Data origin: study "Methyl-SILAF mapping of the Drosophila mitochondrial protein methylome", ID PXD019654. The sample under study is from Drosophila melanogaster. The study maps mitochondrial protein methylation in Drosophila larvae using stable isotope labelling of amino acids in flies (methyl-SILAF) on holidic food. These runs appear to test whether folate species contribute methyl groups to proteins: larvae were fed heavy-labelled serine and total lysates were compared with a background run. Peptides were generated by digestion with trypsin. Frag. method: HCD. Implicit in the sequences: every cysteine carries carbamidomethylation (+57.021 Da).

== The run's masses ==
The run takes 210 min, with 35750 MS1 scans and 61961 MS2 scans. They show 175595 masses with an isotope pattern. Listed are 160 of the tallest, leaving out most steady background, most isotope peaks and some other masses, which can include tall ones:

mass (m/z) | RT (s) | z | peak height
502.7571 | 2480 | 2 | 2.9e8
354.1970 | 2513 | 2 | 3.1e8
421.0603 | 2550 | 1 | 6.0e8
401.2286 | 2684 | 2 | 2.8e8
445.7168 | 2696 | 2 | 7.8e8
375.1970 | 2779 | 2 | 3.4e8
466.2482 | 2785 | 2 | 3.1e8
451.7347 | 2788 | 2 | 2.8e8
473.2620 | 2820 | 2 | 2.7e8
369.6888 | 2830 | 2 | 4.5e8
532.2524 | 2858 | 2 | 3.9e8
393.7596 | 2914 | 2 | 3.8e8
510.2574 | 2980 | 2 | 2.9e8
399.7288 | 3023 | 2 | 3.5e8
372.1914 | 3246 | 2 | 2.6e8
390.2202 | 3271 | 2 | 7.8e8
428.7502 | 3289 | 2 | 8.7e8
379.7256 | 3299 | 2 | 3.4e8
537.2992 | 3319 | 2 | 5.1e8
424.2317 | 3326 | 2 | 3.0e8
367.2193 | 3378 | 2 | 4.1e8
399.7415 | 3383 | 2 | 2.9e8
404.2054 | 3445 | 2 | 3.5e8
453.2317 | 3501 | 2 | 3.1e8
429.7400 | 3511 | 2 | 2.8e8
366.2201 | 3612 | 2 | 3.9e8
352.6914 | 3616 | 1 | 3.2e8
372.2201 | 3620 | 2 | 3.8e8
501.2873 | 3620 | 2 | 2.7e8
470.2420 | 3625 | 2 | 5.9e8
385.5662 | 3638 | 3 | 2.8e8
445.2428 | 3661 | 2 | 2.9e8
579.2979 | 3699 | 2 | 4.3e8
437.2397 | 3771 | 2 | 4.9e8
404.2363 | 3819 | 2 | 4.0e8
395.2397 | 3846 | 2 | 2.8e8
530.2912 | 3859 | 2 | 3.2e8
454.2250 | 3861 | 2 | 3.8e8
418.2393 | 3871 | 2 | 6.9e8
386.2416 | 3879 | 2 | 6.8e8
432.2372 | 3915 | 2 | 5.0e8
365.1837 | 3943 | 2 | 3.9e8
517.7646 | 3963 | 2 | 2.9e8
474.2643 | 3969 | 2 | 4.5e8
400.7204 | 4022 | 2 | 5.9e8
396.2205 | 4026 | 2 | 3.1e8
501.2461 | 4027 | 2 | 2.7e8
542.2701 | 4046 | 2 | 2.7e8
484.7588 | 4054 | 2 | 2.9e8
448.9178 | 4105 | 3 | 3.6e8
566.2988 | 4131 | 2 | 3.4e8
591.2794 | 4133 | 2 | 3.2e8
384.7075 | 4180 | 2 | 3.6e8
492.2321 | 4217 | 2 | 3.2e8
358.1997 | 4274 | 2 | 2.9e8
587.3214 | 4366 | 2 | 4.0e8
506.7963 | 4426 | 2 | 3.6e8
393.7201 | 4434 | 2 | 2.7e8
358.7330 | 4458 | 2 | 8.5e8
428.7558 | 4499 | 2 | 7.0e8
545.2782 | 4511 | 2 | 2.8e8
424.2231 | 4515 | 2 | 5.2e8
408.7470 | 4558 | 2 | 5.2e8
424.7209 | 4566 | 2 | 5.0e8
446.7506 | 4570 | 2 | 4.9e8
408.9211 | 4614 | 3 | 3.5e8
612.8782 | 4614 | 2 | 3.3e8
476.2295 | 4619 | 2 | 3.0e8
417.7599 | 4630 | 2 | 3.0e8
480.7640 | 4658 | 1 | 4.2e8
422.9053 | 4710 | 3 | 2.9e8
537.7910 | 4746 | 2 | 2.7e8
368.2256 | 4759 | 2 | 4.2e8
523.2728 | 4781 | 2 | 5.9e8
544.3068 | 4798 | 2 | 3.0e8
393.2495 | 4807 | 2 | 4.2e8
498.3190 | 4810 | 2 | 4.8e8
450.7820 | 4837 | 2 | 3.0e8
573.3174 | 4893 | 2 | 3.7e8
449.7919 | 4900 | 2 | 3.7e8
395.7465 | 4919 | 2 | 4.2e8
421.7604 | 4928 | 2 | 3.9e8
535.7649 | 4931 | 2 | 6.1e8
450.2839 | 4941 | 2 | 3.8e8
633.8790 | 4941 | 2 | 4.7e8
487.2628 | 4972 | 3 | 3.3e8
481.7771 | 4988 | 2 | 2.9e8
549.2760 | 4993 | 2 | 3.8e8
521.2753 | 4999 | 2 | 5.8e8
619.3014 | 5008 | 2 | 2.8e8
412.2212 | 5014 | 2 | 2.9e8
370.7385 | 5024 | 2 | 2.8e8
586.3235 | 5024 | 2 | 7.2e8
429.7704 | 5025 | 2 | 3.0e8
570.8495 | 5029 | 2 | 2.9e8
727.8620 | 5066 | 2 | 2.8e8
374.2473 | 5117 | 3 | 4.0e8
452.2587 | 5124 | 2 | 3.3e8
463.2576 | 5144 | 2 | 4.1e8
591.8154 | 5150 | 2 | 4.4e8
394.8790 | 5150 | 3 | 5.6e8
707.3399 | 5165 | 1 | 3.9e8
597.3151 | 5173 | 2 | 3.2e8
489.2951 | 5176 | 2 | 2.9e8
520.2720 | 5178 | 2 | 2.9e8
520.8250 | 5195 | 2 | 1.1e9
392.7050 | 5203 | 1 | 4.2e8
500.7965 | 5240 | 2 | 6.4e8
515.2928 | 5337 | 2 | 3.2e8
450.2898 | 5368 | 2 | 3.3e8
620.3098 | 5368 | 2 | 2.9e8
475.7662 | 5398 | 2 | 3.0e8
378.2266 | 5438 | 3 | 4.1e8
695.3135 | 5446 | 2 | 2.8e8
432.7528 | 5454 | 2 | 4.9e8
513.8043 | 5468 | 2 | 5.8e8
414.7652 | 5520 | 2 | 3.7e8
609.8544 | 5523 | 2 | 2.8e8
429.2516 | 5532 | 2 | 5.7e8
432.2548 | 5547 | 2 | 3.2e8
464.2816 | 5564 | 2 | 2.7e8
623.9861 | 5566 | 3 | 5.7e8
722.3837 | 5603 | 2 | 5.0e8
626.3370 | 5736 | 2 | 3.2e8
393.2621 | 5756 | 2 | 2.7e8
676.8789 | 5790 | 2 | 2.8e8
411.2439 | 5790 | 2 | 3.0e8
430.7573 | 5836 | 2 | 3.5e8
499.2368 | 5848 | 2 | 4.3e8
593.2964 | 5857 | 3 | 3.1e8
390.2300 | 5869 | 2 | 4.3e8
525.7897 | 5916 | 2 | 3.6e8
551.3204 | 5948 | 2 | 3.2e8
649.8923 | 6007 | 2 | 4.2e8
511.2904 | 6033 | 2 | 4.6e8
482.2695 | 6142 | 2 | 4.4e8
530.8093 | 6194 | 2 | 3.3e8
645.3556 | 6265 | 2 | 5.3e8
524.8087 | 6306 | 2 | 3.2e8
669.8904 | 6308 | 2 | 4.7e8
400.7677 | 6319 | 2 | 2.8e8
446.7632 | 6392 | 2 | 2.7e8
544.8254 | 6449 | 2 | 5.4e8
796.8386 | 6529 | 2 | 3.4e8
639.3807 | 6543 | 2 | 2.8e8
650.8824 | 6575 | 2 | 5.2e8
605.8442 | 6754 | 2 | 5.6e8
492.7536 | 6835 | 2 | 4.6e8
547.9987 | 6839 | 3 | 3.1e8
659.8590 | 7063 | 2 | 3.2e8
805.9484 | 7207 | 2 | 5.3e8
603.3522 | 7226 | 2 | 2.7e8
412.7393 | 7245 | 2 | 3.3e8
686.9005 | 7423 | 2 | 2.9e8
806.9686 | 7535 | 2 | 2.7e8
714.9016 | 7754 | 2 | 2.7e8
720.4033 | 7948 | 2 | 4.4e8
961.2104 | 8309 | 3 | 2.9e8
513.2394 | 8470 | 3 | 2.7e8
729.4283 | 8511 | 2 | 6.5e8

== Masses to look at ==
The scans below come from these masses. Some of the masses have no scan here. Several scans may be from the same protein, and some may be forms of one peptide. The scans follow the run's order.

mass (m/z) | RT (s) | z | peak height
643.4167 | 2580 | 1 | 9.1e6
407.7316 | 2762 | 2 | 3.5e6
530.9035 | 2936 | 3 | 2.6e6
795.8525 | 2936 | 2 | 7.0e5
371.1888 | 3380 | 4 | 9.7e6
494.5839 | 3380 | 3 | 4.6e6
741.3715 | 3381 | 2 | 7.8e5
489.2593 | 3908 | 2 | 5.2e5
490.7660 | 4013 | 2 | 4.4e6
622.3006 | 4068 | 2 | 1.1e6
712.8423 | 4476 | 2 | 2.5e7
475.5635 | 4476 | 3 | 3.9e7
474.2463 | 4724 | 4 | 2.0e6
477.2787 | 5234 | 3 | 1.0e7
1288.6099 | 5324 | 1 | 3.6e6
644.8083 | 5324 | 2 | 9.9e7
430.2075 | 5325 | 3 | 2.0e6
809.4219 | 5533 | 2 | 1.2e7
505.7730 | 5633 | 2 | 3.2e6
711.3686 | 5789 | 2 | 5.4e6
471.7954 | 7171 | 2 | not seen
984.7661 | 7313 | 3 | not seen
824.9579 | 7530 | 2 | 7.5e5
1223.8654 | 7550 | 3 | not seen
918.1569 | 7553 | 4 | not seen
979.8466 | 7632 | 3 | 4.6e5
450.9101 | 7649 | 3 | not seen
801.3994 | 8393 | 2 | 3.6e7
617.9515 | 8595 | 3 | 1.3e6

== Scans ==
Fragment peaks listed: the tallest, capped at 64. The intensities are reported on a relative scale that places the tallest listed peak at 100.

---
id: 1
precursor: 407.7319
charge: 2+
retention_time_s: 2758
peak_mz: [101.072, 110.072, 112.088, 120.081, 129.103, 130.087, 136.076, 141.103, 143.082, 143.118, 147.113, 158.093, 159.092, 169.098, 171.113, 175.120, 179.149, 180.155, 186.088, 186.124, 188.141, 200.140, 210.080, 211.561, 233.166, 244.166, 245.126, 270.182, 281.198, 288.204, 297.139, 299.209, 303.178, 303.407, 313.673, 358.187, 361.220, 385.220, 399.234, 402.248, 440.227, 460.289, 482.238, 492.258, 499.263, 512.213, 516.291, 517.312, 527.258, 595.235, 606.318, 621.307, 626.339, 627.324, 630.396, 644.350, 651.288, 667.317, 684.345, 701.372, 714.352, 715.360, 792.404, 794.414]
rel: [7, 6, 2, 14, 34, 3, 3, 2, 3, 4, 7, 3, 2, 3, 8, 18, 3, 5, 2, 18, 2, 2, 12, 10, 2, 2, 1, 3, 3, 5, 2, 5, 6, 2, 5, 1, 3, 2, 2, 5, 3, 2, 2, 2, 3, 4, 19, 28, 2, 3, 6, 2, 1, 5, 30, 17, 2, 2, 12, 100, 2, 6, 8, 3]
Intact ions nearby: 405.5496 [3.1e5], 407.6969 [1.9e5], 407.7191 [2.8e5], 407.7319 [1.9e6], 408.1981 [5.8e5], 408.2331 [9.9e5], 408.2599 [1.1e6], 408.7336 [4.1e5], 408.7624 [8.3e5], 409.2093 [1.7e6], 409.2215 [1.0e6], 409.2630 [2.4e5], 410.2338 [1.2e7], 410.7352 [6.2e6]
Top candidate: IGQNNLR (0.99)
Protein: transketolase (Tkt, Q9VHN7)
Peaks accounted for: 175.120 y1, 288.204 y2, 402.248 y3, 516.291 y4, 644.350 y5, 701.372 y6, 171.113 b2, 527.258 b5, 158.093 y1-NH3, 385.220 y3-NH3, 499.263 y4-NH3, 627.324 y5-NH3, 684.345 y6-NH3, 143.118 a2, 186.088 internal GQ, 101.072 immonium Q, 112.088 immonium R-NH3

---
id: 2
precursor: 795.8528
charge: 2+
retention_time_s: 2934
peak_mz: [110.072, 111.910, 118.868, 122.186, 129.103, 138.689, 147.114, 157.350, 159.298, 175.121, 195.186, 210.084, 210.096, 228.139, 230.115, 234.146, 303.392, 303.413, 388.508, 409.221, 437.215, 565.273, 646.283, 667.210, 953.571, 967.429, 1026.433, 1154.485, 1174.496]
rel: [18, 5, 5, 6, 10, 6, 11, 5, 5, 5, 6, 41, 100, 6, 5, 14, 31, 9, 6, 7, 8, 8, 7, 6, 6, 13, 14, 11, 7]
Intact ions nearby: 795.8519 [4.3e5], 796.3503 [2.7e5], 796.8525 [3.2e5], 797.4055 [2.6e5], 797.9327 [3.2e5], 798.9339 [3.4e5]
Top candidate: VEAHQCELCTESK (0.99)
Protein: GH09876p (BEST:GH09876, Q9VJ22)
Peaks accounted for: 147.114 y1, 234.146 y2, 1026.433 y8, 1154.485 y9, 646.283 y10^2, 437.215 b4, 565.273 b5, 967.429 b8, 129.103 y1-H2O, 409.221 a4, 110.072 immonium H

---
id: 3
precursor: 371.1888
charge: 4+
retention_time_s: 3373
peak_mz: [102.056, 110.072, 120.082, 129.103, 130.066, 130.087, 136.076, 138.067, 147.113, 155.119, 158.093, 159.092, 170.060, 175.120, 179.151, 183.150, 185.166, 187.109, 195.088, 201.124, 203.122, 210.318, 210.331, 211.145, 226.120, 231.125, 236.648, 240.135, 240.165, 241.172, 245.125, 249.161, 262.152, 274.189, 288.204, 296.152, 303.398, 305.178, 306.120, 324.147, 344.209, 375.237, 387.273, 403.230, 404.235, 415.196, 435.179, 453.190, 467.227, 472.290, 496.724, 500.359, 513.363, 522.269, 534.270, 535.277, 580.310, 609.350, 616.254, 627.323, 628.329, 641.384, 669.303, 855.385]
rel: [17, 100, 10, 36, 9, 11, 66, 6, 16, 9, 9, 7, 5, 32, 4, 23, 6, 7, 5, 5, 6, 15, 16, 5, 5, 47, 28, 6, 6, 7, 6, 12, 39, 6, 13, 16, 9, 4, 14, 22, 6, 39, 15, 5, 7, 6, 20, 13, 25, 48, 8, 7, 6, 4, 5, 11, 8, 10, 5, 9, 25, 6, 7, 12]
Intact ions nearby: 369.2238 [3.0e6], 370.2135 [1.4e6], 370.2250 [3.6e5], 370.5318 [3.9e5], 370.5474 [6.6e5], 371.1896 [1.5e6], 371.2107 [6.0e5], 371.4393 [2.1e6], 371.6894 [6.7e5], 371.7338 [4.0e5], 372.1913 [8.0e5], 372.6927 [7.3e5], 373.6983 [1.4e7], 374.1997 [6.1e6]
Top candidate: HWEYEKHPISR (0.99)
Protein: NADH dehydrogenase [ubiquinone] 1 beta subcomplex subunit 5, mitochondrial (ND-SGDH, Q9VTU2)
Peaks accounted for: 175.120 y1, 262.152 y2, 375.237 y3, 472.290 y4, 236.648 y4^2, 609.350 y5, 305.178 y5^2, 324.147 b2, 453.190 b3, 616.254 b4, 158.093 y1-NH3, 245.125 y2-NH3, 435.179 b3-H2O, 855.385 b6-H2O, 496.724 b7-H2O^2, 296.152 a2, 183.150 internal PI-CO, 201.124 internal IS, 211.145 internal PI, 102.056 immonium E, 110.072 immonium H, 136.076 immonium Y, 159.092 immonium W

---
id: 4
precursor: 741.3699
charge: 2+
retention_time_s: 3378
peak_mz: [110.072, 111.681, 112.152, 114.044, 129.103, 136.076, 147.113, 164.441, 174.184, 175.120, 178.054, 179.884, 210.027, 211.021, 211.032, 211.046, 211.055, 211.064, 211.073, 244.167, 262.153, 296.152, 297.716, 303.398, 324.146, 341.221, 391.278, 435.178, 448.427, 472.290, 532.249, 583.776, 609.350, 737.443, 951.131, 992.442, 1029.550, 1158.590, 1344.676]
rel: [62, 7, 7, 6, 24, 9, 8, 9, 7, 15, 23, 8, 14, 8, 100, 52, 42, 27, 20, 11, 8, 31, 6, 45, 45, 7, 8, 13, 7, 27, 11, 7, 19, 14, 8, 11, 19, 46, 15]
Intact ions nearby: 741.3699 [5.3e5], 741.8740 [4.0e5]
Same neutral mass as scan 3, in a different charge state and at about the same time. Shared peaks include scan 3's b2, y1, y2, y4 and y5.
Top candidate: HWEYEKHPISR (0.99)
Protein: NADH dehydrogenase [ubiquinone] 1 beta subcomplex subunit 5, mitochondrial (ND-SGDH, Q9VTU2)
Peaks accounted for: 175.120 y1, 262.153 y2, 472.290 y4, 609.350 y5, 737.443 y6, 1029.550 y8, 1158.590 y9, 1344.676 y10, 324.146 b2, 435.178 b3-H2O, 992.442 b7-H2O, 296.152 a2, 110.072 immonium H, 136.076 immonium Y

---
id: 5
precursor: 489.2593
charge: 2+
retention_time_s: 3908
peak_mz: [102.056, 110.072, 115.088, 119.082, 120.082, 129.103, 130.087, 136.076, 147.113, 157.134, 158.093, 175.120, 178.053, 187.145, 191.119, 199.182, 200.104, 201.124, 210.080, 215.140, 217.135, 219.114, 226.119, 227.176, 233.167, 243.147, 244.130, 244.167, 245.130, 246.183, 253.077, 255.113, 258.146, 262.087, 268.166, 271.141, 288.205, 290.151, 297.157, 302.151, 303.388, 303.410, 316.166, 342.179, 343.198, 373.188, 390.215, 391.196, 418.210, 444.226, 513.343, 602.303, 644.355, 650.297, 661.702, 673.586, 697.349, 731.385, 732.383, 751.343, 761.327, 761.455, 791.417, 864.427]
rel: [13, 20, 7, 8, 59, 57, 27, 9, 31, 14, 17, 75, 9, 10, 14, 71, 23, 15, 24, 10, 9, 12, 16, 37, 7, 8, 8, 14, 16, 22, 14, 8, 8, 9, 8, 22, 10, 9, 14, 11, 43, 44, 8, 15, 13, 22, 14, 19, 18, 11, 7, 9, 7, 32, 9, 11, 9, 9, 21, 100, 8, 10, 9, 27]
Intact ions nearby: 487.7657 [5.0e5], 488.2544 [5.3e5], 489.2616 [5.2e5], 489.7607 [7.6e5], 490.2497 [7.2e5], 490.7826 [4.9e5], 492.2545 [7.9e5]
Top candidate: ILTCVTDR (0.99)
Protein: FI09530p (CG32302-RA, C9QP78)
Peaks accounted for: 175.120 y1, 290.151 y2, 391.196 y3, 650.297 y5, 751.343 y6, 864.427 y7, 227.176 b2, 158.093 y1-NH3, 373.188 y3-H2O, 199.182 a2

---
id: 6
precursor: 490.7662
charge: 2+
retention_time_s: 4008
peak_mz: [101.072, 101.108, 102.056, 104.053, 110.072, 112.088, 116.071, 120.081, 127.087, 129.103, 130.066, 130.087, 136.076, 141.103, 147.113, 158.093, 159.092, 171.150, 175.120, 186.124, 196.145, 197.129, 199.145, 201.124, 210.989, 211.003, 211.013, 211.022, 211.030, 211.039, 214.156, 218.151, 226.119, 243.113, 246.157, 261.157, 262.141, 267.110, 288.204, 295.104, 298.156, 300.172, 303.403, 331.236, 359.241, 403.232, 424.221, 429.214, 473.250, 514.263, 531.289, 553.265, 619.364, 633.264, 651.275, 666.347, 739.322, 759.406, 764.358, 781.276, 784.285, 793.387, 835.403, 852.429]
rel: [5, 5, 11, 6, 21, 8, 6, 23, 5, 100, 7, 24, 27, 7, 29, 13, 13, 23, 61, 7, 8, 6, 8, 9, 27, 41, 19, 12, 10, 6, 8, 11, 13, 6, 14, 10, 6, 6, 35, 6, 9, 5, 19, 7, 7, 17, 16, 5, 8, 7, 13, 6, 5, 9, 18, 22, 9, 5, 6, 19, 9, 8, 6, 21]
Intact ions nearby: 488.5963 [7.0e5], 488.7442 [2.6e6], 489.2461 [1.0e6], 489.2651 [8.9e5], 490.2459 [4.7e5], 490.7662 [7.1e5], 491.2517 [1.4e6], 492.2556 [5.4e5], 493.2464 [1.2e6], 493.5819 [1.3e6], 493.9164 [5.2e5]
Top candidate: KWLEYNK (0.99)
Protein: Large ribosomal subunit protein uL22m (mRpL22, Q9VXB5)
Peaks accounted for: 147.113 y1, 261.157 y2, 424.221 y3, 553.265 y4, 666.347 y5, 852.429 y6, 129.103 y1-H2O, 130.087 y1-NH3, 835.403 y6-NH3, 298.156 b2-NH3, 101.108 a1, 429.214 internal WLE, 102.056 immonium E, 136.076 immonium Y, 159.092 immonium W

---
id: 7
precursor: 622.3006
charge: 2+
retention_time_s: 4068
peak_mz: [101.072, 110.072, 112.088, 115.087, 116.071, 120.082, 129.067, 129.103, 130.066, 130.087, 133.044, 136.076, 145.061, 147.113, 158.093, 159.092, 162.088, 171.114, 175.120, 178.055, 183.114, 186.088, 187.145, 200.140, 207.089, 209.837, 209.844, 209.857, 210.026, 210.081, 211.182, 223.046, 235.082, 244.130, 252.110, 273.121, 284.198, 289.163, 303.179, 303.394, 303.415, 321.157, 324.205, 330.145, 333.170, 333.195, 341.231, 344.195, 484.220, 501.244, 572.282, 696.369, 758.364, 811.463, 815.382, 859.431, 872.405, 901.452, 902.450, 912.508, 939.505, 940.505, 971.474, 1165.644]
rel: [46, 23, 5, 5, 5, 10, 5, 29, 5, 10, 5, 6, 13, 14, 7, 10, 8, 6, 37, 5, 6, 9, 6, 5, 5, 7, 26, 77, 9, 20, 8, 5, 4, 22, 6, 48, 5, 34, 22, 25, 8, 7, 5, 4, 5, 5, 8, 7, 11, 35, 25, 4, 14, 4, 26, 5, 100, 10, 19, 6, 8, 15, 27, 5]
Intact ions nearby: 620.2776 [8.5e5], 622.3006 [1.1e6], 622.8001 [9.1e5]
Top candidate: SGQVGGWAPDNR (0.90)
Protein: FI09530p (CG32302-RA, C9QP78)
Peaks accounted for: 175.120 y1, 289.163 y2, 501.244 y4, 572.282 y5, 758.364 y6, 815.382 y7, 872.405 y8, 971.474 y9, 145.061 b2, 273.121 b3, 158.093 y1-NH3, 484.220 y4-NH3, 186.088 internal GQ, 101.072 immonium Q, 112.088 immonium R-NH3, 159.092 immonium W

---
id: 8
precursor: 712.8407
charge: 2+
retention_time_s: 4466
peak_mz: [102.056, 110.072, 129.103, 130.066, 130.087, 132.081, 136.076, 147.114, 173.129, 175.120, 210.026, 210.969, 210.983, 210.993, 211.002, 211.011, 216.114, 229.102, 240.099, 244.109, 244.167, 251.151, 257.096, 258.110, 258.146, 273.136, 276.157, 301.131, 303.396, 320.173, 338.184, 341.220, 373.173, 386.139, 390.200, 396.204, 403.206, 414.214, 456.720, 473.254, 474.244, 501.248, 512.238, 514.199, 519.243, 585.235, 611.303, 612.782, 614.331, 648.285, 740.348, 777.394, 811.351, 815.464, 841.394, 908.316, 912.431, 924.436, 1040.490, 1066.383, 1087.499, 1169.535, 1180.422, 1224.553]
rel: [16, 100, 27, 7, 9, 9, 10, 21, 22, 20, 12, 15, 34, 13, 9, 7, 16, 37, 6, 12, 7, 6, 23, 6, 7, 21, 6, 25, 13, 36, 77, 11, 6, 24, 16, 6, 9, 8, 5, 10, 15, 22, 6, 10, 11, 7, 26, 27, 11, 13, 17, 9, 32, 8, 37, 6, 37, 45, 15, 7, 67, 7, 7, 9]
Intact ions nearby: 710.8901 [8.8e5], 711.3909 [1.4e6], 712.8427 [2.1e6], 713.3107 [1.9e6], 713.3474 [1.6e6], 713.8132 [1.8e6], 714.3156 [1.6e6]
Top candidate: SLHYLYEENEK (0.99)
Protein: NADH dehydrogenase [ubiquinone] 1 beta subcomplex subunit 5, mitochondrial (ND-SGDH, Q9VTU2)
Peaks accounted for: 147.114 y1, 276.157 y2, 390.200 y3, 519.243 y4, 648.285 y5, 811.351 y6, 924.436 y7, 1087.499 y8, 1224.553 y9, 612.782 y9^2, 338.184 b3, 501.248 b4, 614.331 b5, 777.394 b6, 129.103 y1-H2O, 130.087 y1-NH3, 258.146 y2-H2O, 373.173 y3-NH3, 320.173 b3-H2O, 173.129 a2, 473.254 a4, 251.151 internal LH, 273.136 internal HY-CO, 301.131 internal HY, 414.214 internal LHY, 102.056 immonium E, 110.072 immonium H, 136.076 immonium Y

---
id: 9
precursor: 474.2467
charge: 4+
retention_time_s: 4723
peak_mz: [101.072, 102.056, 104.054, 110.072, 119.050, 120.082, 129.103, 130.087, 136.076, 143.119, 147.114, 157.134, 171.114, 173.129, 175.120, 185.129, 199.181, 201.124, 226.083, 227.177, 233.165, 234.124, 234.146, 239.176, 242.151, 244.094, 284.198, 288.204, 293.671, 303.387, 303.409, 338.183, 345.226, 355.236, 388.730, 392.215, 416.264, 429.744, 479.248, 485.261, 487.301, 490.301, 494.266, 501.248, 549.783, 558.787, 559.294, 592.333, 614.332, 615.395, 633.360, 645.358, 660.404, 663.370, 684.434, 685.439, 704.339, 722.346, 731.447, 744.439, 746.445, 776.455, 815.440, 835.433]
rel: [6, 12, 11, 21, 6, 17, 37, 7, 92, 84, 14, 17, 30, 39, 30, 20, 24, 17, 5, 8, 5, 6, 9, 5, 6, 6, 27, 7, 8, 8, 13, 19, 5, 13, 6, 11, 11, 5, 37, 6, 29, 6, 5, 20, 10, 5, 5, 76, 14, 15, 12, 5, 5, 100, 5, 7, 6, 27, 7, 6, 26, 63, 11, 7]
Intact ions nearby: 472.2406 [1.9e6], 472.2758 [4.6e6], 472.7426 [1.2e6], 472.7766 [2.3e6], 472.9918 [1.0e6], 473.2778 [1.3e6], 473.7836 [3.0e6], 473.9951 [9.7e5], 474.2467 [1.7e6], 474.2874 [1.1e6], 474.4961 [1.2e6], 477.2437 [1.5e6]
Top candidate: SLHYLYEENEKAQIR selected as M+1 (0.99)
Protein: NADH dehydrogenase [ubiquinone] 1 beta subcomplex subunit 5, mitochondrial (ND-SGDH, Q9VTU2)
Peaks accounted for: 175.120 y1, 288.204 y2, 416.264 y3, 487.301 y4, 615.395 y5, 744.439 y6, 429.744 y7^2, 494.266 y8^2, 558.787 y9^2, 201.124 b2, 338.183 b3, 501.248 b4, 614.332 b5, 485.261 y8-H2O^2, 549.783 y9-H2O^2, 173.129 a2, 101.072 immonium Q, 102.056 immonium E, 110.072 immonium H, 136.076 immonium Y

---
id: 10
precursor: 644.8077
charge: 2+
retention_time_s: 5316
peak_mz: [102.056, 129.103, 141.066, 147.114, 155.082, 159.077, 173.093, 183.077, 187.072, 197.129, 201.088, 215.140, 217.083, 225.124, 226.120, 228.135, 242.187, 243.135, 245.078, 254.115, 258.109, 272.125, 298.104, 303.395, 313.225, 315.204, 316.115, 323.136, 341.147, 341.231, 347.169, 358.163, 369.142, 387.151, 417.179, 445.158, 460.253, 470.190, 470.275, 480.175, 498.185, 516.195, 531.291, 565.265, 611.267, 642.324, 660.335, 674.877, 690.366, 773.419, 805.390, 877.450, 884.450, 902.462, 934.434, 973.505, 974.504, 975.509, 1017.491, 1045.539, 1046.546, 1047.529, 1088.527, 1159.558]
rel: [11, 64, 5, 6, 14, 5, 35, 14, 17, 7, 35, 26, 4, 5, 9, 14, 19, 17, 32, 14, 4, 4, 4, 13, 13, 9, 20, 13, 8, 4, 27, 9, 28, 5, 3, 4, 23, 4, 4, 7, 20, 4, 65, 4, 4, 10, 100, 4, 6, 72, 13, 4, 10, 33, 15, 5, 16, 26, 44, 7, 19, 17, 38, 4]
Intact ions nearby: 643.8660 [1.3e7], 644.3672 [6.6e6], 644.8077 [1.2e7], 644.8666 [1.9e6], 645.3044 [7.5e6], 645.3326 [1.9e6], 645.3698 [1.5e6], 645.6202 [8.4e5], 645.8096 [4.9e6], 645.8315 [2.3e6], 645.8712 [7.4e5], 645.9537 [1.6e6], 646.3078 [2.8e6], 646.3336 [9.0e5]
Top candidate: EAADELEALRGD (0.99)
Protein: NADH dehydrogenase [ubiquinone] 1 beta subcomplex subunit 5, mitochondrial (ND-SGDH, Q9VTU2)
Peaks accounted for: 347.169 y3, 460.253 y4, 531.291 y5, 660.335 y6, 773.419 y7, 902.462 y8, 1017.491 y9, 1088.527 y10, 1159.558 y11, 201.088 b2, 272.125 b3, 387.151 b4, 516.195 b5, 642.324 y6-H2O, 884.450 y8-H2O, 183.077 b2-H2O, 254.115 b3-H2O, 369.142 b4-H2O, 498.185 b5-H2O, 611.267 b6-H2O, 102.056 a1, 173.093 a2, 159.077 internal AD-CO, 187.072 internal AD, 215.140 internal EL-CO, 217.083 internal DE-CO, 225.124 internal EL-H2O, 243.135 internal EL, 245.078 internal DE, 258.109 internal AAD, 298.104 internal ADE-H2O, 316.115 internal ADE, 341.231 internal ALR, 358.163 internal DEL, 470.275 internal EALR

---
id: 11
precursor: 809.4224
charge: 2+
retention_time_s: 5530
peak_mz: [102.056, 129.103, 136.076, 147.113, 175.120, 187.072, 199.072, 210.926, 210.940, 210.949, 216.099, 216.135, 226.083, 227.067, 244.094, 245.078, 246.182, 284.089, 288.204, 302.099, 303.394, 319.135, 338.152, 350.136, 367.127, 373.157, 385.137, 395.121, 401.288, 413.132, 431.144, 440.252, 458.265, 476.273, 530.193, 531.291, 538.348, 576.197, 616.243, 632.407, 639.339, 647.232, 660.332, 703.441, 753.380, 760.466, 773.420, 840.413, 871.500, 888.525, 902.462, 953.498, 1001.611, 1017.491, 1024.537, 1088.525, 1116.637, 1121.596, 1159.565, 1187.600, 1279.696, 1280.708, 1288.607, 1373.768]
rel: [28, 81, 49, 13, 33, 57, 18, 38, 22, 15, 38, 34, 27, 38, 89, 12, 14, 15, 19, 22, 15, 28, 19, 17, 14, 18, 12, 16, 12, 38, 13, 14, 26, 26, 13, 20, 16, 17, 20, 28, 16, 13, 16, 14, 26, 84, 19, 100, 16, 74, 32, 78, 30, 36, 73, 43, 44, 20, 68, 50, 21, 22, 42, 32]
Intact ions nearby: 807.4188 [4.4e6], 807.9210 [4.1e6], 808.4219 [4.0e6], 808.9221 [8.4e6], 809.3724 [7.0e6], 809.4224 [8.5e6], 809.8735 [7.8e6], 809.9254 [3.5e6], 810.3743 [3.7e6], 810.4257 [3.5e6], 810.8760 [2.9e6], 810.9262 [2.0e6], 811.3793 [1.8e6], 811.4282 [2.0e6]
Top candidate: ISKEAADELEALRGD selected as M+1 (0.90)
Protein: NADH dehydrogenase [ubiquinone] 1 beta subcomplex subunit 5, mitochondrial (ND-SGDH, Q9VTU2)
Peaks accounted for: 531.291 y5, 660.332 y6, 773.420 y7, 902.462 y8, 1017.491 y9, 1088.525 y10, 1159.565 y11, 1288.607 y12, 458.265 b4, 440.252 b4-H2O, 102.056 immonium E

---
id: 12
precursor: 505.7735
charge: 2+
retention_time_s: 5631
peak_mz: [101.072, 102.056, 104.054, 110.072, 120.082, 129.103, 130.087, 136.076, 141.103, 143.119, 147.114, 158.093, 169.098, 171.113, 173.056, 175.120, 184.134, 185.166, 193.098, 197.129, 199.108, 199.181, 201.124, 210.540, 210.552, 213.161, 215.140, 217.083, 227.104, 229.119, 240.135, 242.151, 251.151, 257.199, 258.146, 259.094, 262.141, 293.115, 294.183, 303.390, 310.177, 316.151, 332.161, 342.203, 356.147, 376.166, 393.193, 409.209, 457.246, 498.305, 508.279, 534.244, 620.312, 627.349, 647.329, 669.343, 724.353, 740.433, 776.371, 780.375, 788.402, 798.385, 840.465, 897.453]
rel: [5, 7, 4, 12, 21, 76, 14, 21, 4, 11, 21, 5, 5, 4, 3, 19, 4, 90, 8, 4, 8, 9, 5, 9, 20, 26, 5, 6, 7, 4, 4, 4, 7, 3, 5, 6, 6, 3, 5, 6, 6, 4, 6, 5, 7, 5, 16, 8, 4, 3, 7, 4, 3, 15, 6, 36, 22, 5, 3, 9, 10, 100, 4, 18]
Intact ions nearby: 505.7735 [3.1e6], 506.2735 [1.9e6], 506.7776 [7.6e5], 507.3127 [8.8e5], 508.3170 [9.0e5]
Top candidate: LVEYLSMR (0.99)
Protein: Ferritin heavy chain (Fer1HCH, Q7KRU8)
Peaks accounted for: 175.120 y1, 393.193 y3, 669.343 y5, 798.385 y6, 897.453 y7, 213.161 b2, 342.203 b3, 158.093 y1-NH3, 376.166 y3-NH3, 780.375 y6-H2O, 185.166 a2, 201.124 internal LS, 229.119 internal VE, 293.115 internal EY, 102.056 immonium E, 104.054 immonium M, 136.076 immonium Y

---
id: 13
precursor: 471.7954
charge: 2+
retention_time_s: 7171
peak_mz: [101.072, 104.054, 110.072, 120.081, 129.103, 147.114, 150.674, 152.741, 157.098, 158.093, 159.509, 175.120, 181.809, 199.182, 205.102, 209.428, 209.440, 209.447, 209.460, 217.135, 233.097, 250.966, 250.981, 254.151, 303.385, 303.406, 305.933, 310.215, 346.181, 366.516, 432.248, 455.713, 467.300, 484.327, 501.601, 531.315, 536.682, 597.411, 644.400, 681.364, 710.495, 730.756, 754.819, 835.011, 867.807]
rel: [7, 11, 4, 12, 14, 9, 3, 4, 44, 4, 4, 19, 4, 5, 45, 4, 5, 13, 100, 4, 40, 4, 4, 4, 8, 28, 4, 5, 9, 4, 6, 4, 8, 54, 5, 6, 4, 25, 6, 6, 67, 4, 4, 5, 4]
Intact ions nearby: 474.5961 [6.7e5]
Top candidate: TMLLPLVR (0.98)
Protein: CDP-diacylglycerol--glycerol-3-phosphate 3-phosphatidyltransferase (PGS1, Q8SYL0)
Peaks accounted for: 175.120 y1, 484.327 y4, 597.411 y5, 710.495 y6, 233.097 b2, 346.181 b3, 158.093 y1-NH3, 467.300 y4-NH3, 205.102 a2, 310.215 internal PLV, 104.054 immonium M

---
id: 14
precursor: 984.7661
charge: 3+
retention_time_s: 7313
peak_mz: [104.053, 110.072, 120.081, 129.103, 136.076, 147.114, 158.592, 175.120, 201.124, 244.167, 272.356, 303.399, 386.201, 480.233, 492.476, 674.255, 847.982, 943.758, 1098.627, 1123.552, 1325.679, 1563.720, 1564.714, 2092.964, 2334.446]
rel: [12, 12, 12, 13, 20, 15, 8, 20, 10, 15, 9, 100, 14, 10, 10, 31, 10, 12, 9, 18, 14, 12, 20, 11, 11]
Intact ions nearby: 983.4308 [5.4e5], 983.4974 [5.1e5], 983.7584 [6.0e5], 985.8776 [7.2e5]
Top candidate: unidentified

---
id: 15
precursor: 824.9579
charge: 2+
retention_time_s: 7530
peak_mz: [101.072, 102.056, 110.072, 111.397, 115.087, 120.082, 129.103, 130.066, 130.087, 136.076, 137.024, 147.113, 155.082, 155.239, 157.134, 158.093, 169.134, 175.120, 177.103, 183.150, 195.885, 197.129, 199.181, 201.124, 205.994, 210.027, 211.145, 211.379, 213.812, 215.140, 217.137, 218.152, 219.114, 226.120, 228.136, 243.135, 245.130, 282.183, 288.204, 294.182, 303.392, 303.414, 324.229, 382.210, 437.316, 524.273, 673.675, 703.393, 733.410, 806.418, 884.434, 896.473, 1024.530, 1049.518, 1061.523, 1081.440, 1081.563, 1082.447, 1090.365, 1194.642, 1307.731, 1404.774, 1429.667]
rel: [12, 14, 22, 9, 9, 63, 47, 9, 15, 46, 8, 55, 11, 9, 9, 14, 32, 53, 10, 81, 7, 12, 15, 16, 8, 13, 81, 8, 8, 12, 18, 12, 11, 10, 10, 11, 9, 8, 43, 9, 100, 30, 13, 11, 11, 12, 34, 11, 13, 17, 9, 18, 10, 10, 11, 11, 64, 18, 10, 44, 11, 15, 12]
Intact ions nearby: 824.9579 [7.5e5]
Top candidate: LMPIIGQYTISDVAK (0.99)
Protein: Probable cytochrome P450 301a1, mitochondrial (Cyp301a1, Q9V6D6)
Peaks accounted for: 147.113 y1, 218.152 y2, 733.410 y7, 896.473 y8, 1024.530 y9, 1081.563 y10, 1194.642 y11, 1307.731 y12, 1404.774 y13, 245.130 b2, 129.103 y1-H2O, 130.087 y1-NH3, 201.124 y2-NH3, 217.137 a2, 324.229 internal PII, 101.072 immonium Q, 136.076 immonium Y

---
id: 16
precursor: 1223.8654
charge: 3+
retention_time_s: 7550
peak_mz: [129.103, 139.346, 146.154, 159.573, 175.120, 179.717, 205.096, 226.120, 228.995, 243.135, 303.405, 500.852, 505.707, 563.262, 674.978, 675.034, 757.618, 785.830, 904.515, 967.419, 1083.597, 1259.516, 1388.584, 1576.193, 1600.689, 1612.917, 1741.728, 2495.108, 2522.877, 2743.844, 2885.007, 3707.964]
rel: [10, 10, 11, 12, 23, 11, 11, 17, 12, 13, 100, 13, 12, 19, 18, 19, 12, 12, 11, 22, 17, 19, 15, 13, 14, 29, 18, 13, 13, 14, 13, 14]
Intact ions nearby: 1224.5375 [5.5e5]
Top candidate: LEEGEPPQHYYQEPQTPEQQYESWMEQMR selected as M+2 (0.50) or LEEGEPPQHYYQEPQ[Deamidated]TPEQQYESWMEQMR selected as M+1 (0.25) or LEEGEPPQHYYQEPQTPEQQ[Deamidated]YESWMEQMR selected as M+1 (0.05)
The extra dalton could be deamidation or an isotope peak.
Protein: Large ribosomal subunit protein uL22m (mRpL22, Q9VXB5)
Fragments explained for the leading candidate: 175.120 y1, 563.262 y4, 967.419 y7, 1259.516 y9, 1741.728 y13, 243.135 b2, 1600.689 b13

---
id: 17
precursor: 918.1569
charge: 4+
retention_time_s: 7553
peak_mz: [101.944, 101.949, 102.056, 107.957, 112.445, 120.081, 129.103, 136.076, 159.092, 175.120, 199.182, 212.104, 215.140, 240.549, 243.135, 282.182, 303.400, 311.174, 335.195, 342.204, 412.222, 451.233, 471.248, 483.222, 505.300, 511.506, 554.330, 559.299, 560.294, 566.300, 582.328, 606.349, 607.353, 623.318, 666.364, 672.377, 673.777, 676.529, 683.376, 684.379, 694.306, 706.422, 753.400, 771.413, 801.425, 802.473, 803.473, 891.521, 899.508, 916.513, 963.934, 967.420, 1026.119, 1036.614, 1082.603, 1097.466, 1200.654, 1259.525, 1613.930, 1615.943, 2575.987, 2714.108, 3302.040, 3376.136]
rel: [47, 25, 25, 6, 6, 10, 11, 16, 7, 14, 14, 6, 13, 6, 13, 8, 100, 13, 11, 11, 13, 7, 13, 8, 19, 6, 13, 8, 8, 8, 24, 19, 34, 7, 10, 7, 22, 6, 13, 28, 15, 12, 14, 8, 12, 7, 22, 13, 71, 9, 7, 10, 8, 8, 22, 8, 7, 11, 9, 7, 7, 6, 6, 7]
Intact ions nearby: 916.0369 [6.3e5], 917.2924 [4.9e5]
Top candidate: LEEGEPPQHYYQEPQTPEQQYESWMEQMR selected as M+2 (0.60)
Protein: Large ribosomal subunit protein uL22m (mRpL22, Q9VXB5), if the peptide is right
Peaks accounted for: 175.120 y1, 694.306 y5, 967.420 y7, 1259.525 y9, 243.135 b2, 963.934 b16^2, 215.140 a2, 102.056 immonium E, 136.076 immonium Y, 159.092 immonium W

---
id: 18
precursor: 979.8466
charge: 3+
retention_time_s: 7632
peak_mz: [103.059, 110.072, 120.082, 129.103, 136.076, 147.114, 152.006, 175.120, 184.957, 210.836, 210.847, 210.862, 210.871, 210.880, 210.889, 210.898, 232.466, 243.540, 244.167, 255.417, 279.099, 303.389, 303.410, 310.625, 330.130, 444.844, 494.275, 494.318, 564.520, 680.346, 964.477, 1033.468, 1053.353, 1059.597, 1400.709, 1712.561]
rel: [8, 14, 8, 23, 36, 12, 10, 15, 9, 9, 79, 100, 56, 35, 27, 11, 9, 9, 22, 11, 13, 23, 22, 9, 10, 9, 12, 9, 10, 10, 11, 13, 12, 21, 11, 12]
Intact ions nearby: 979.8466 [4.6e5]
Top candidate: unassigned

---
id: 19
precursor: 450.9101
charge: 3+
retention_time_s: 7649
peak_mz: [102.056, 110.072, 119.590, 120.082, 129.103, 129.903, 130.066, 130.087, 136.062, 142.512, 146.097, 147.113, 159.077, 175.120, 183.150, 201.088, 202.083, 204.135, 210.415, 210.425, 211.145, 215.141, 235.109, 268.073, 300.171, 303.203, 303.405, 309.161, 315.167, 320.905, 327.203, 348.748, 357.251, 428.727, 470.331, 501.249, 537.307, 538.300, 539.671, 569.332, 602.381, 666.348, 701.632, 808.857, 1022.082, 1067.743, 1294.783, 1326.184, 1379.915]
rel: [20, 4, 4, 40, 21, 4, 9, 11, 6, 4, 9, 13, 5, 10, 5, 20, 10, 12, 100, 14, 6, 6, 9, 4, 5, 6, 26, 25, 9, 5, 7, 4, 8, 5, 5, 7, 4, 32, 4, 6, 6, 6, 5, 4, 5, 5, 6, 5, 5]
Top candidate: SNLWIAESFVGK (0.99)
Protein: Large ribosomal subunit protein uL22m (mRpL22, Q9VXB5)
Peaks accounted for: 147.113 y1, 204.135 y2, 303.203 y3, 537.307 y5, 666.348 y6, 202.083 b2, 315.167 b3, 501.249 b4, 129.103 y1-H2O, 130.087 y1-NH3, 102.056 immonium E, 120.082 immonium F

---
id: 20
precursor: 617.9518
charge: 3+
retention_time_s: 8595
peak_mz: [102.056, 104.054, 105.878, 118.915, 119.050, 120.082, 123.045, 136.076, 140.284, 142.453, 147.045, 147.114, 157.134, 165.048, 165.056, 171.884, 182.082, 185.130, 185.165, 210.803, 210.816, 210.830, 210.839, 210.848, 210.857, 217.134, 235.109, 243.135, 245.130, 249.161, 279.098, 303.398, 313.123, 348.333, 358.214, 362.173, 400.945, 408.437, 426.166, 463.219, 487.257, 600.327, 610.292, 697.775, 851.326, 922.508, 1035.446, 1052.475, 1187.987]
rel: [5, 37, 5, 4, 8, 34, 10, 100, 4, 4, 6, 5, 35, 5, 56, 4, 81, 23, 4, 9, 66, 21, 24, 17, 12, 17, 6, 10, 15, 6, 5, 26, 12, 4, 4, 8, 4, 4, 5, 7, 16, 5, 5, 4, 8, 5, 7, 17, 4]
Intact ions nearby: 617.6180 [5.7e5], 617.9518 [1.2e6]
Top candidate: unidentified

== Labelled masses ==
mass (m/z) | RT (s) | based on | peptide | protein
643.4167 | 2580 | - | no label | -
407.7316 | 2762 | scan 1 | IGQNNLR | Tkt
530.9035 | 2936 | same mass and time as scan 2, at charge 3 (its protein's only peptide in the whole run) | VEAHQCELCTESK | GH09876p (Q9VJ22) (rests on one peptide)
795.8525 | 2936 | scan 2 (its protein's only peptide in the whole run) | VEAHQCELCTESK | GH09876p (Q9VJ22) (rests on one peptide)
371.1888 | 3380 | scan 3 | HWEYEKHPISR | ND-SGDH
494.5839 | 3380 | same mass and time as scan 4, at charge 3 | HWEYEKHPISR | ND-SGDH
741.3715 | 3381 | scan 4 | HWEYEKHPISR | ND-SGDH
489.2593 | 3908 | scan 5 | ILTCVTDR | FI09530p (C9QP78)
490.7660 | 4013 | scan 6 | KWLEYNK | mRpL22
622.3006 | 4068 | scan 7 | SGQVGGWAPDNR | FI09530p (C9QP78)
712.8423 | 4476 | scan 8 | SLHYLYEENEK | ND-SGDH
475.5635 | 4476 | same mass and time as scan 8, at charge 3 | SLHYLYEENEK | ND-SGDH
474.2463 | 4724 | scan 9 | SLHYLYEENEKAQIR selected as M+1 | ND-SGDH
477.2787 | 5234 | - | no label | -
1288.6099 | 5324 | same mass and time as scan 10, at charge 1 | EAADELEALRGD | ND-SGDH
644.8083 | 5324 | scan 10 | EAADELEALRGD | ND-SGDH
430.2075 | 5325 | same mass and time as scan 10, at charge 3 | EAADELEALRGD | ND-SGDH
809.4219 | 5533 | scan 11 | ISKEAADELEALRGD selected as M+1 | ND-SGDH
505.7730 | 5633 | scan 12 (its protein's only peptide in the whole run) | LVEYLSMR | Fer1HCH (rests on one peptide)
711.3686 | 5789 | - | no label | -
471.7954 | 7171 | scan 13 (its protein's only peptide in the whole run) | TMLLPLVR | PGS1 (rests on one peptide)
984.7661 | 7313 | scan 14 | no label | -
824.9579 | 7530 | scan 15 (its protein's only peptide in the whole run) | LMPIIGQYTISDVAK | Cyp301a1 (rests on one peptide)
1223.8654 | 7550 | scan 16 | LEEGEPPQHYYQEPQTPEQQYESWMEQMR selected as M+2 (uncertain) | mRpL22
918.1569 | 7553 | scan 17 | LEEGEPPQHYYQEPQTPEQQYESWMEQMR selected as M+2 (uncertain) | mRpL22, if the peptide is right
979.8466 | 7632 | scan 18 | no label | -
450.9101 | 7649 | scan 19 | SNLWIAESFVGK | mRpL22
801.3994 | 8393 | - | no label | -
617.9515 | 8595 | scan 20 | no label | -

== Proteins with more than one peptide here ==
- Scans 3, 4, 8, 9, 10 and 11: 5 peptides of NADH dehydrogenase [ubiquinone] 1 beta subcomplex subunit 5, mitochondrial (ND-SGDH, Q9VTU2). These scans cover residues 100-110, 127-141 and 172-186 of its 186 residues.
- Scans 5 and 7: 2 peptides of FI09530p (CG32302-RA, C9QP78). These scans cover residues 158-169 and 258-265 of its 317 residues.
- Scans 6, 16 and 19: 3 peptides of Large ribosomal subunit protein uL22m (mRpL22, Q9VXB5). These scans cover residues 69-75, 157-168 and 197-225 of its 233 residues. Scan 17 may belong here too.